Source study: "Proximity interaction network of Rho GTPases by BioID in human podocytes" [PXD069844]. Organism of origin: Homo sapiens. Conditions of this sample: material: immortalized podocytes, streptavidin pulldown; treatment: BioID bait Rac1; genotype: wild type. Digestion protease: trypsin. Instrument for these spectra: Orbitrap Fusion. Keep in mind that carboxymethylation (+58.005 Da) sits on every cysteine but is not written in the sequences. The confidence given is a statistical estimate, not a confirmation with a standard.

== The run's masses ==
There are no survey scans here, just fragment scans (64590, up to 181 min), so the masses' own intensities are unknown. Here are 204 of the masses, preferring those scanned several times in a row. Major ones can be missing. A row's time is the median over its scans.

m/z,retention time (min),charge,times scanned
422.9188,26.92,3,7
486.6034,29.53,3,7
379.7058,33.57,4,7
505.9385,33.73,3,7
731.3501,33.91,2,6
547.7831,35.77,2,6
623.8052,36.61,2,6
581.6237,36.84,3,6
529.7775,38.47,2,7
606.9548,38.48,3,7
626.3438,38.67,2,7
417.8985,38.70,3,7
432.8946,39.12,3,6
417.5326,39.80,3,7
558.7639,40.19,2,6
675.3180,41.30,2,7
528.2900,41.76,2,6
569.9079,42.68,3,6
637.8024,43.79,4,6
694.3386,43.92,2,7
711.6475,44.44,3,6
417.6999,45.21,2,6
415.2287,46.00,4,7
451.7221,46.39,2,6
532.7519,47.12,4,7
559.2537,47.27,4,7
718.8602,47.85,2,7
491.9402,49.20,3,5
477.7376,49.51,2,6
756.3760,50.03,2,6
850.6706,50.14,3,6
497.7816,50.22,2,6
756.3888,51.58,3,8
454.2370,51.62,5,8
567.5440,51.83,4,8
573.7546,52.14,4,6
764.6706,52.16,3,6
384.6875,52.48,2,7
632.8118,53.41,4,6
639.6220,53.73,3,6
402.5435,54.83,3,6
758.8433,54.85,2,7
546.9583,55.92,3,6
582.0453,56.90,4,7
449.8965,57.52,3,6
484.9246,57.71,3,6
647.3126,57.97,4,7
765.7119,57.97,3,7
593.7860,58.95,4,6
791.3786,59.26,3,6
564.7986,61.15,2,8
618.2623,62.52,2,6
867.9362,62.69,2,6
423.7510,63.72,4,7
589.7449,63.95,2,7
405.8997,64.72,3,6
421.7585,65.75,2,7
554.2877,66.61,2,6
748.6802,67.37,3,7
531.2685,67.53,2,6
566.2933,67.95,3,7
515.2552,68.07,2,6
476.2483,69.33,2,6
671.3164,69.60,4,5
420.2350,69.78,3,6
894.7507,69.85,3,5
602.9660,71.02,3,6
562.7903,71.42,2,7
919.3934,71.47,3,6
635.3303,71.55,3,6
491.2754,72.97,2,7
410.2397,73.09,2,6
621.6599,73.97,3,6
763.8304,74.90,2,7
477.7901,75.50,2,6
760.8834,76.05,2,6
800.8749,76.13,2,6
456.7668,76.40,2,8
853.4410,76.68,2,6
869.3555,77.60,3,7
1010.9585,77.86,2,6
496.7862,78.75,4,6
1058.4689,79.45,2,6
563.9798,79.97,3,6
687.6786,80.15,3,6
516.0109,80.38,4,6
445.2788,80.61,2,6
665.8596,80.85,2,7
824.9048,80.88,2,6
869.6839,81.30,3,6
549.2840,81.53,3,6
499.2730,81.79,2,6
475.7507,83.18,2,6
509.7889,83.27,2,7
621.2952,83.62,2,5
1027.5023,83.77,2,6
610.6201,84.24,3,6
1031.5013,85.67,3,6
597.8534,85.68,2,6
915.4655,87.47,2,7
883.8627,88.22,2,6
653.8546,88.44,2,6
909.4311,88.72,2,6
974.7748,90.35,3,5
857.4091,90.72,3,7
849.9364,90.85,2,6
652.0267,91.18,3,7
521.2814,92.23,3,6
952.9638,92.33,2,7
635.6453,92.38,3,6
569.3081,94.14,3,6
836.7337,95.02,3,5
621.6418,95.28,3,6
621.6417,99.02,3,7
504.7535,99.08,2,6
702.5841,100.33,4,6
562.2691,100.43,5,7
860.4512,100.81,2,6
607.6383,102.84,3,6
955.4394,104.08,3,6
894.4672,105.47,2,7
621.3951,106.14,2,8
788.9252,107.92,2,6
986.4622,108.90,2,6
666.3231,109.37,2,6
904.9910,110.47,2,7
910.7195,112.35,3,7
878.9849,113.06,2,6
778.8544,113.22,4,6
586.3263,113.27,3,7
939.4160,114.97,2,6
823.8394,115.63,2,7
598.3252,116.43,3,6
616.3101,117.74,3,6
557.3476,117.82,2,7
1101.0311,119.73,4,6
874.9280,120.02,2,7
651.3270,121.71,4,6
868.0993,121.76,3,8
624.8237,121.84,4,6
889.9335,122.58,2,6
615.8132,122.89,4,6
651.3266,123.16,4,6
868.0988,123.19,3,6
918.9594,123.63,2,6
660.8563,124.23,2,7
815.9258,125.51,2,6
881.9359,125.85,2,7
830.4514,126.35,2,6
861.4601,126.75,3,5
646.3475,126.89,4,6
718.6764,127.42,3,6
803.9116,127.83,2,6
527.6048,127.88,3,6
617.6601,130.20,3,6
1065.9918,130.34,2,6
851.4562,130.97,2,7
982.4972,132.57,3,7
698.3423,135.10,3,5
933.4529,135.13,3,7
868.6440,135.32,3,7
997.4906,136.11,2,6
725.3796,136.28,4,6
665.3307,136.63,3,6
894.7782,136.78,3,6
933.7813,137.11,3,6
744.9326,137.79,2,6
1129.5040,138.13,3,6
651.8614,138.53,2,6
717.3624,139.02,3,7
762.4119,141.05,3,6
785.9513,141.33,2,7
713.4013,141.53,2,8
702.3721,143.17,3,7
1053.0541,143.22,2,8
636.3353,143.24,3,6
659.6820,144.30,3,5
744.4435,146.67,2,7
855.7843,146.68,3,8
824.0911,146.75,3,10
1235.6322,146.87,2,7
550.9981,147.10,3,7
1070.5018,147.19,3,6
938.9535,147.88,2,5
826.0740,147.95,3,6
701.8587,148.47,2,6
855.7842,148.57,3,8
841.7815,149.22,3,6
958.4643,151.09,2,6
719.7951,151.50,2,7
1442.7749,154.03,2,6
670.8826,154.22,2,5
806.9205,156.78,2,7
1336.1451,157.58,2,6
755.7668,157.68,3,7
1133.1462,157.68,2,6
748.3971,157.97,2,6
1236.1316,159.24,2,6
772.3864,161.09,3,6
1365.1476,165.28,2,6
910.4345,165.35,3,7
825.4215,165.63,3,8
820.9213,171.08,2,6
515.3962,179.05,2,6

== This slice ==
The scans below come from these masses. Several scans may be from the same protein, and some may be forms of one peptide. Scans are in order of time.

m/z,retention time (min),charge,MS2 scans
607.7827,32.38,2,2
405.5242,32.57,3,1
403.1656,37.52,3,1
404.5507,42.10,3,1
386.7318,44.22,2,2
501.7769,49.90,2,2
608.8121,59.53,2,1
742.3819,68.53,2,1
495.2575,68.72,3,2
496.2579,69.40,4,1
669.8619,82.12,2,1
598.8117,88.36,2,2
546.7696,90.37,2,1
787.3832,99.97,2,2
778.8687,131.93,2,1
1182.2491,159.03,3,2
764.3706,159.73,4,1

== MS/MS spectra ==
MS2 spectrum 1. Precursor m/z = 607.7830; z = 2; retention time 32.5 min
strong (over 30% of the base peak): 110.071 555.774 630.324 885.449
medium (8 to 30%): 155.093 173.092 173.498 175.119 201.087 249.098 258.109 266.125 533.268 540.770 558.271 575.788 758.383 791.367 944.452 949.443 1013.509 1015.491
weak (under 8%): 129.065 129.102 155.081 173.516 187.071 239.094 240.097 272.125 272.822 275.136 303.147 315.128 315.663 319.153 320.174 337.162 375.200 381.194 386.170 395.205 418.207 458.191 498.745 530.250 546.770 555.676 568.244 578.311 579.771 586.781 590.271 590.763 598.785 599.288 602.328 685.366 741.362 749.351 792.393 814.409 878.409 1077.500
Peak assignments: 110.071 imm. H | 885.449 y8-CH4SO | 575.788 p-CH4SO++ | 266.125 b2 | 949.443 y8 | 249.098 b2-NH3 | 175.119 y1 | 1013.509 y9-CH4SO | 1077.500 y9 | 814.409 y7-CH4SO | 530.250 y9-H2O++ | 878.409 y7 | 319.153 b3-H2O | 602.328 y5 | 418.207 y3 | 337.162 b3 | 685.366 y6-CH4SO | 598.785 p-H2O++
Hits:
1. HQAEM[Oxidation]ALNER, 99%
Protein: SH2/SH3 adapter protein NCK1 (NCK1, P16333)
Likely also present: AEAGEQPGTAER, 2+, precursor 608.28. Ions: 201.087 b2 | 272.125 b3 | 375.200 y3 | 458.191 b5 | 533.268 y5 | 630.324 y6 | 758.383 y7

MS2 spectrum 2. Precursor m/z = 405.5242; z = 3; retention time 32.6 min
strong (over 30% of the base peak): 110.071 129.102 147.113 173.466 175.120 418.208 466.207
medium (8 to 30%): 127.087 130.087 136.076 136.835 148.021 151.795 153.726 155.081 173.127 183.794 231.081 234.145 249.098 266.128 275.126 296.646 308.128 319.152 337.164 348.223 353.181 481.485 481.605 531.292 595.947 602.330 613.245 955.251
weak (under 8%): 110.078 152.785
Same neutral mass as scan 1, in a different charge state and at about the same time. Shared peaks include that scan's b2, b3, y1, y3 and y5.
Peak assignments: 466.207 b4 | 418.208 y3 | 175.120 y1 | 110.071 imm. H | 602.330 y5 | 531.292 y4 | 337.164 b3 | 319.152 b3-H2O | 266.128 b2 | 613.245 b5 | 249.098 b2-NH3
Hits:
1. HQAEM[Oxidation]ALNER, 99%
Protein: SH2/SH3 adapter protein NCK1 (NCK1, P16333)

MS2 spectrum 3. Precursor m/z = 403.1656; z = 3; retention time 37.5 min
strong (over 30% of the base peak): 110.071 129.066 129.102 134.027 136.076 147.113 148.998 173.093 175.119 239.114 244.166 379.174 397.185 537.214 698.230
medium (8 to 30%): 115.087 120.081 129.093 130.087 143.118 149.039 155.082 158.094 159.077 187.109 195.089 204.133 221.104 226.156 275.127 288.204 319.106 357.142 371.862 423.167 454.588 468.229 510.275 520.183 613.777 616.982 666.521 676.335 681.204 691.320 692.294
Peak assignments: 110.071 imm. H | 175.119 y1 | 397.185 b4 | 537.214 y4 | 239.114 b2 | 379.174 b4-H2O | 698.230 y5 | 319.106 y2-NH3 | 681.204 y5-NH3 | 423.167 y3 | 221.104 b2-H2O | 520.183 y4-NH3 | 510.275 b5 | 158.094 y1-NH3
Hits:
1. HTSALCNSCR, 99%
Protein: Talin-1 (TLN1, Q9Y490)

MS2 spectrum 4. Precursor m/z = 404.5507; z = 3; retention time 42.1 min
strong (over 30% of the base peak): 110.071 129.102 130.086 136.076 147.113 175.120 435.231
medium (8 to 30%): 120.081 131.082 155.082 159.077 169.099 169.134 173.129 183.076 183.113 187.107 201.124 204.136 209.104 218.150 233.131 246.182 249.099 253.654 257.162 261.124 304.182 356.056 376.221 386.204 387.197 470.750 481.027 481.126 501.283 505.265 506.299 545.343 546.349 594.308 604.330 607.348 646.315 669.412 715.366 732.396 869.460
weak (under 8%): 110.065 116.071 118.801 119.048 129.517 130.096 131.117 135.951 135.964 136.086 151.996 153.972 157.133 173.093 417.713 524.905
Peak assignments: 129.102 y1-H2O | 110.071 imm. H | 147.113 y1 | 435.231 y8++ | 130.086 y1-NH3 | 732.396 y7 | 131.082 a2 | 201.124 y2-NH3 | 159.077 b2 | 869.460 y8 | 715.366 y7-NH3 | 470.750 y9++ | 218.150 y2 | 376.221 y4 | 505.265 y5 | 604.330 y6
Hits:
1. ASLAHQVEGTAK, 99%
Protein: EvC complex member EVC (EVC, P57679)

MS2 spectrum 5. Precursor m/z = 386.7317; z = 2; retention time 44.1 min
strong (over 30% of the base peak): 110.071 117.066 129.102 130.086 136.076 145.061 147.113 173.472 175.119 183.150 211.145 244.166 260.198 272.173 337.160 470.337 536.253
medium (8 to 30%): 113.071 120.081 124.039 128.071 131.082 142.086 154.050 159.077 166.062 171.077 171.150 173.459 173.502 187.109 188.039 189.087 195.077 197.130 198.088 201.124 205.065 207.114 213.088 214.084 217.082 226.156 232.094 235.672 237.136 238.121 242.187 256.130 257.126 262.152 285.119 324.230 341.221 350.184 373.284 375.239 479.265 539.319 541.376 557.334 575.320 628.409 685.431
Peak assignments: 129.102 y1-H2O | 470.337 y4 | 260.198 y2 | 147.113 y1 | 145.061 b2 | 117.066 a2 | 130.086 y1-NH3 | 214.084 b3-H2O | 628.409 y6 | 324.230 internal PIL | 541.376 y5 | 235.672 y4++ | 232.094 b3 | 256.130 internal SAP | 685.431 y7 | 285.119 b4-H2O | 238.121 internal SAP-H2O | 242.187 y2-H2O | 373.284 y3
Hits:
1. SGSAPILK, 99%
Protein: Protein Niban 2 (NIBAN2, Q96TA1)

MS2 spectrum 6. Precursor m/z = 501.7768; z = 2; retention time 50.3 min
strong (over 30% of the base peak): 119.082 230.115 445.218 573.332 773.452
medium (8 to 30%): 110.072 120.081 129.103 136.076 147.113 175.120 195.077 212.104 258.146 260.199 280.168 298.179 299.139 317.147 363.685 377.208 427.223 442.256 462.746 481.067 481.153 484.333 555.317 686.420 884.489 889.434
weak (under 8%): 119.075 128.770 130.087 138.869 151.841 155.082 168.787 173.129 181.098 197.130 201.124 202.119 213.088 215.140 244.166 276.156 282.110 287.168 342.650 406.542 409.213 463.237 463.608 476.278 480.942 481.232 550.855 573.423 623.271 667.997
Peak assignments: 573.332 y5 | 773.452 y7 | 230.115 b2 | 129.103 y1-H2O | 147.113 y1 | 377.208 y3 | 686.420 y6 | 299.139 b3-H2O | 884.489 y8-NH3 | 298.179 internal SLP | 427.223 internal PVTE | 258.146 y2-H2O | 317.147 b3 | 442.256 y8-H2O++ | 280.168 internal SLP-H2O | 212.104 b2-H2O | 555.317 y5-H2O | 287.168 y5++ | 201.124 internal SL | 130.087 y1-NH3 | 202.119 a2 | 476.278 y4 | 276.156 y2 | 213.088 b2-NH3 | 197.130 internal PV | 173.129 internal SL-CO
Hits:
1. TQSLPVTEK, 99%
Protein: Anillin (ANLN, Q9NQW6)

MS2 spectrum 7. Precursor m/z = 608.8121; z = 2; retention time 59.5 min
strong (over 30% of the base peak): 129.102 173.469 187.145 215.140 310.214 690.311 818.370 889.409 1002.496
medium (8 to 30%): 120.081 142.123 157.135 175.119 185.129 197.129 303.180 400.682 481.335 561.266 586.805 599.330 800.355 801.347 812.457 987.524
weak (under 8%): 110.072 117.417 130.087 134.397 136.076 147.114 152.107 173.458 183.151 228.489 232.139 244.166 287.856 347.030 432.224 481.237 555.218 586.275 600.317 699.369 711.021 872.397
Peak assignments: 889.409 y7 | 818.370 y6 | 1002.496 y8 | 690.311 y5 | 187.145 a2 | 310.214 b3-H2O | 215.140 b2 | 561.266 y4 | 197.129 b2-H2O | 801.347 y6-NH3 | 303.180 y2 | 175.119 y1 | 185.129 internal LA | 400.682 y6-H2O++ | 800.355 y6-H2O | 157.135 internal LA-CO | 432.224 y3
Hits:
1. LTLAQEEEQR, 99%
Protein: EvC complex member EVC (EVC, P57679)

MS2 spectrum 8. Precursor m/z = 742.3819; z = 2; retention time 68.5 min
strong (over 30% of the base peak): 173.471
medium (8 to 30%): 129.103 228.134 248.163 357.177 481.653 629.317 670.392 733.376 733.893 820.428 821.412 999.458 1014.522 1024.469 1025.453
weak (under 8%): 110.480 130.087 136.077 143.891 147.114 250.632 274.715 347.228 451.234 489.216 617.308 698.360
Peak assignments: 248.163 y2 | 1014.522 y10 | 733.376 p-H2O++ | 228.134 b2 | 357.177 b3 | 129.103 y1-H2O | 820.428 y8 | 1024.469 b10 | 147.114 y1 | 347.228 y3 | 130.087 y1-NH3
Hits:
1. VQELGHGCAALVTK, 99%
Protein: Talin-1 (TLN1, Q9Y490)

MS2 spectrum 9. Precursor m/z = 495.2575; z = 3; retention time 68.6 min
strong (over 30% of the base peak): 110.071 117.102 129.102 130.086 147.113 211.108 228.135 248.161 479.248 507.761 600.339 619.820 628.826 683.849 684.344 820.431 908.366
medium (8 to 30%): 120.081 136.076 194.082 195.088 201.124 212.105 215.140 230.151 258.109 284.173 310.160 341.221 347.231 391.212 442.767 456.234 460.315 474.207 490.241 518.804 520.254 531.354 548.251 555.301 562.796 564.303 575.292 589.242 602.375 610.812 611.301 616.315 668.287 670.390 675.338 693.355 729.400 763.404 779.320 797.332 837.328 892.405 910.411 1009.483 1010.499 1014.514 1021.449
The same neutral mass as scan 8, in a different charge state and at about the same time. The peaks in common include scan 8's b2, y1, y2, y3, y8 and y10.
Peak assignments: 248.161 y2 | 684.344 y13-NH3++ | 820.431 y8 | 147.113 y1 | 110.071 imm. H | 129.102 y1-H2O | 619.820 y12-H2O++ | 479.248 y9++ | 228.135 b2 | 507.761 y10++ | 130.086 y1-NH3 | 628.826 y12++ | 211.108 b2-NH3 | 683.849 y13-H2O++ | 347.231 y3 | 564.303 y11++ | 230.151 y2-H2O | 1014.514 y10 | 258.109 internal QE | 460.315 y4 | 195.088 internal GH | 763.404 y7 | 555.301 y11-H2O++ | 201.124 internal VT | 531.354 y5
Hits:
1. VQELGHGCAALVTK, 99%
Protein: Talin-1 (TLN1, Q9Y490)

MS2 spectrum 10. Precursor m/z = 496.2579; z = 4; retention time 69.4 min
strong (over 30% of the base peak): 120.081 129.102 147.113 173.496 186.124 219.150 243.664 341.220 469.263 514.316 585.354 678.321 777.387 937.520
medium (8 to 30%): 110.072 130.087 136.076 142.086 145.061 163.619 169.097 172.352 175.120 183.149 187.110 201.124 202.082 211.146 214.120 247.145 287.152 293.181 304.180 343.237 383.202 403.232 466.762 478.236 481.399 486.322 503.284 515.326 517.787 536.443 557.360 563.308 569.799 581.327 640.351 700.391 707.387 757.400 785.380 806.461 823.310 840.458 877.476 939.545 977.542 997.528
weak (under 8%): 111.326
Peak assignments: 120.081 imm. F | 469.263 y8++ | 129.102 y1-H2O | 147.113 y1 | 678.321 internal PSLHEN | 937.520 y8 | 514.316 b4 | 585.354 b5 | 287.152 b2-NH3 | 640.351 y5 | 304.180 b2 | 214.120 y5+++ | 130.087 y1-NH3 | 757.400 b7 | 293.181 b5++ | 700.391 b6 | 557.360 a5 | 503.284 y4 | 486.322 a4 | 840.458 y7 | 569.799 y10++ | 110.072 imm. H
Hits:
1. FRPLADGSSNPSLHENLK, 99%
Protein: EvC complex member EVC (EVC, P57679)

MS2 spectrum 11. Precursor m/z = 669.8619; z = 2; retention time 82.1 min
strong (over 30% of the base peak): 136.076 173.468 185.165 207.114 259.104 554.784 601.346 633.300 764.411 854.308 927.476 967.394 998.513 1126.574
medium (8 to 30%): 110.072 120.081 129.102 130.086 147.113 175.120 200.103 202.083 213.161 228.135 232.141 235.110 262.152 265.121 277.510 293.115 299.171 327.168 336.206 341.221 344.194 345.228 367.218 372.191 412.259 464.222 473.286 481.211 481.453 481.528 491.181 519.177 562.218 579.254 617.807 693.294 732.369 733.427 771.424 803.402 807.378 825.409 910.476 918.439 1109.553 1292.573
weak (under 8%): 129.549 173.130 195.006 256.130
Peak assignments: 998.513 y8 | 927.476 y7 | 764.411 y6 | 136.076 imm. Y | 1126.574 y9 | 185.165 a2 | 207.114 internal AY-CO | 601.346 y5 | 232.141 y2 | 213.161 b2 | 341.221 b3 | 473.286 y4 | 412.259 b4 | 1109.553 y9-NH3 | 345.228 y3 | 200.103 internal QA | 175.120 y1 | 228.135 internal VQ | 235.110 internal AY | 299.171 internal VQA
Hits:
1. LVQAYYQQIGR, 99%
Protein: EvC complex member EVC (EVC, P57679)

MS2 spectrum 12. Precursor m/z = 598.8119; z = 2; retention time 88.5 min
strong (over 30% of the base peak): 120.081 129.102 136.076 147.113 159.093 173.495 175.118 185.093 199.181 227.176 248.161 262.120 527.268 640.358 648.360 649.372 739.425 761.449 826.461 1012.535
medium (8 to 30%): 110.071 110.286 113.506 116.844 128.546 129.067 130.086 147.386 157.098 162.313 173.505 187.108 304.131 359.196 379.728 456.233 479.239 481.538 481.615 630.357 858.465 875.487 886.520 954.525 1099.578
Peak assignments: 640.358 y6 | 826.461 y8 | 1012.535 y9 | 739.425 y7 | 527.268 y5 | 185.093 b2 | 175.118 y1 | 159.093 imm. W | 1099.578 y10 | 456.233 y4 | 157.098 a2 | 110.071 imm. H
Hits:
1. PSWSVLAGHSR, 99%
Protein: Talin-1 (TLN1, Q9Y490)

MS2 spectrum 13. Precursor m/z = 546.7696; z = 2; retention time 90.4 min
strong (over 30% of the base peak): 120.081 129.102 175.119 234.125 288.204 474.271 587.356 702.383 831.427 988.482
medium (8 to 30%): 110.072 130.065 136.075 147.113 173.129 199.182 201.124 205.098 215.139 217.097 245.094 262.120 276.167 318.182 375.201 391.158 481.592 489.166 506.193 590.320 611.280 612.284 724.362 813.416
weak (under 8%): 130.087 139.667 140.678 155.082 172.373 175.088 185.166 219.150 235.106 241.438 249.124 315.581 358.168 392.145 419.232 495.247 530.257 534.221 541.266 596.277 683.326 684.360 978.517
Peak assignments: 831.427 y7 | 234.125 a2 | 702.383 y6 | 120.081 imm. F | 587.356 y5 | 474.271 y4 | 175.119 y1 | 375.201 y3 | 262.120 b2 | 813.416 y7-H2O | 245.094 b2-NH3 | 506.193 b4 | 489.166 b4-NH3 | 392.145 internal FED
Hits:
1. NFEDIVAER, 99%
Protein: CWF19-like protein 2 (CWF19L2, Q2TBE0)

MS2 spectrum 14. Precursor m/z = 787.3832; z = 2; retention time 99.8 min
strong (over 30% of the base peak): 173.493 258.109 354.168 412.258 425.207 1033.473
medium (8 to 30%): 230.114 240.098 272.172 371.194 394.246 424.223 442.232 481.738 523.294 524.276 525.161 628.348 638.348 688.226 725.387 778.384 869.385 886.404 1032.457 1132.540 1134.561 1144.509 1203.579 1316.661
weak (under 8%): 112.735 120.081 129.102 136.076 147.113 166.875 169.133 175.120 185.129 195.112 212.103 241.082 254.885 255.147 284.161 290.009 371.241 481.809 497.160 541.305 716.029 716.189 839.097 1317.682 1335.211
Peak assignments: 412.258 y4 | 1033.473 b9 | 354.168 b3-NH3 | 425.207 b4-NH3 | 258.109 b2 | 1132.540 y10 | 371.194 b3 | 886.404 y8 | 778.384 p-H2O++ | 1203.579 y11 | 638.348 y6 | 725.387 y7 | 424.223 b4-H2O | 240.098 b2-H2O | 524.276 b5-NH3 | 442.232 b4 | 1316.661 y12 | 230.114 a2 | 394.246 y4-H2O | 523.294 b5-H2O | 1144.509 b10-H2O | 120.081 imm. F | 129.102 y1-H2O | 147.113 y1 | 541.305 b5 | 195.112 internal PP | 241.082 b2-NH3 | 185.129 internal LA
Hits:
1. QELAVFCSPEPPAK, 99%
Protein: Talin-1 (TLN1, Q9Y490)

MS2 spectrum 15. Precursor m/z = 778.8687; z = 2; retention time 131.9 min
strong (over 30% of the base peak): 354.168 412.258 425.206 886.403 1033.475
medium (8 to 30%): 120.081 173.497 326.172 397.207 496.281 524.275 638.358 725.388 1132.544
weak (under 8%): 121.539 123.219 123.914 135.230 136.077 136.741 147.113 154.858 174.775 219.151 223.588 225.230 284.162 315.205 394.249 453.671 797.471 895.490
Against scan 14, the neutral mass is about 17.03 Da lighter. The peaks in common include scan 14's y1, y4, y6, y7, y8 and y10. Shifted by that mass: scan 14's b3 to 354.168, b4 to 425.206, b5 to 524.275.
Peak assignments: 425.206 b4 | 354.168 b3 | 412.258 y4 | 1033.475 y9 | 886.403 y8 | 524.275 b5 | 638.358 y6 | 1132.544 y10 | 725.388 y7 | 326.172 a3 | 120.081 imm. F | 496.281 a5 | 147.113 y1 | 315.205 y3 | 394.249 y4-H2O
Hits:
1. [Gln->pyro-Glu]-QELAVFCSPEPPAK, 99%
Protein: Talin-1 (TLN1, Q9Y490)

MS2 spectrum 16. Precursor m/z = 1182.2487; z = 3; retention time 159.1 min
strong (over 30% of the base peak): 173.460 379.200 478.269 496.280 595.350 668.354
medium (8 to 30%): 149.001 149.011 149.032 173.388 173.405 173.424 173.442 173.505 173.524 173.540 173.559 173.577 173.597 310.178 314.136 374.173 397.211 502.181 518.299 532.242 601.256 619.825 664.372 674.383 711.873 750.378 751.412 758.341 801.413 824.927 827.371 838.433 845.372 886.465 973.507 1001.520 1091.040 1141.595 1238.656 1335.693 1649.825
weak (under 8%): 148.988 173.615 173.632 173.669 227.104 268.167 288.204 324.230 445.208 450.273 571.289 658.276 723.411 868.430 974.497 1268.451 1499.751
Peak assignments: 668.354 y13++ | 478.269 b5-H2O | 496.280 b5 | 379.200 b4-H2O | 595.350 b6 | 1335.693 y13 | 619.825 y12++ | 886.465 y8 | 1238.656 y12 | 310.178 b3 | 824.927 y16++ | 1141.595 y11 | 374.173 internal PFE | 532.242 internal PFEAS | 502.181 internal QDEE | 314.136 internal SPE | 711.873 y14++ | 518.299 y4 | 674.383 y6 | 397.211 b4 | 838.433 b8 | 973.507 y9 | 445.208 internal PFEA | 868.430 y17++ | 571.289 y11++ | 288.204 y2 | 268.167 internal GLP | 723.411 b7 | 227.104 internal PE
Hits:
1. [Gln->pyro-Glu]-QVVSVVQDEEVGLPFEASPESPPPASPDGVTEIR, 99%
Protein: Protein Niban 2 (NIBAN2, Q96TA1)

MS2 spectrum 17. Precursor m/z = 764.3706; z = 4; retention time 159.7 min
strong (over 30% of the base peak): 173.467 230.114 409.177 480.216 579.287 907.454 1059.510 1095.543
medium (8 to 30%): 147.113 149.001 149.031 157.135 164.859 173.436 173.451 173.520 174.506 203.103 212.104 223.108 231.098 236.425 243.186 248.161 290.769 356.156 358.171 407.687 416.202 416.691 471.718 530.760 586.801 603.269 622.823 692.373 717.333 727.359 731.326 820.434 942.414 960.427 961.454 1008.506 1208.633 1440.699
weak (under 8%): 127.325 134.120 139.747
Peak assignments: 480.216 y4 | 1059.510 b10 | 1095.543 y10 | 579.287 y5 | 907.454 y8 | 230.114 internal QT | 409.177 y3 | 692.373 y6 | 960.427 b9 | 1008.506 y9 | 731.326 b7 | 248.161 y2 | 1208.633 y11 | 942.414 b9-H2O | 203.103 a2 | 231.098 b2 | 603.269 b6 | 820.434 y7 | 212.104 internal QT-H2O | 1440.699 y13 | 147.113 y1
Hits:
1. TEDSGLQTQVIAAATQCALSTSQLVACTK, 99%
Protein: Talin-1 (TLN1, Q9Y490)

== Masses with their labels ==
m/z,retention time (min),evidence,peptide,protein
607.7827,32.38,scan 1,HQAEM[Oxidation]ALNER,NCK1
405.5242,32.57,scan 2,HQAEM[Oxidation]ALNER,NCK1
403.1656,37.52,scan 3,HTSALCNSCR,TLN1
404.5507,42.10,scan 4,ASLAHQVEGTAK,EVC
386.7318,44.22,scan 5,SGSAPILK,NIBAN2
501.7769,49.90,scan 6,TQSLPVTEK,ANLN
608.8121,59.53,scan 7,LTLAQEEEQR,EVC
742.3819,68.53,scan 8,VQELGHGCAALVTK,TLN1
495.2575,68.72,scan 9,VQELGHGCAALVTK,TLN1
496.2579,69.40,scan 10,FRPLADGSSNPSLHENLK,EVC
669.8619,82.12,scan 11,LVQAYYQQIGR,EVC
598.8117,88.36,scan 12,PSWSVLAGHSR,TLN1
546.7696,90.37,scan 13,NFEDIVAER,CWF19L2
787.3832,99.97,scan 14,QELAVFCSPEPPAK,TLN1
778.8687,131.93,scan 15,[Gln->pyro-Glu]-QELAVFCSPEPPAK,TLN1
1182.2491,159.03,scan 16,[Gln->pyro-Glu]-QVVSVVQDEEVGLPFEASPESPPPASPDGVTEIR,NIBAN2
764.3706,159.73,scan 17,TEDSGLQTQVIAAATQCALSTSQLVACTK,TLN1

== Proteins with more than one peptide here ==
- Scans 3, 8, 9, 12, 14, 15 and 17: 5 peptides of Talin-1 (TLN1, Q9Y490). These scans cover residues 693-721, 1501-1510, 1628-1638, 1920-1933 and 2155-2168 of its 2541 residues.
- Scans 4, 7, 10 and 11: 4 peptides of EvC complex member EVC (EVC, P57679). These scans cover residues 127-144, 450-471 and 789-799 of its 992 residues.
- Scans 5 and 16: 2 peptides of Protein Niban 2 (NIBAN2, Q96TA1). These scans cover residues 146-153 and 621-654 of its 746 residues.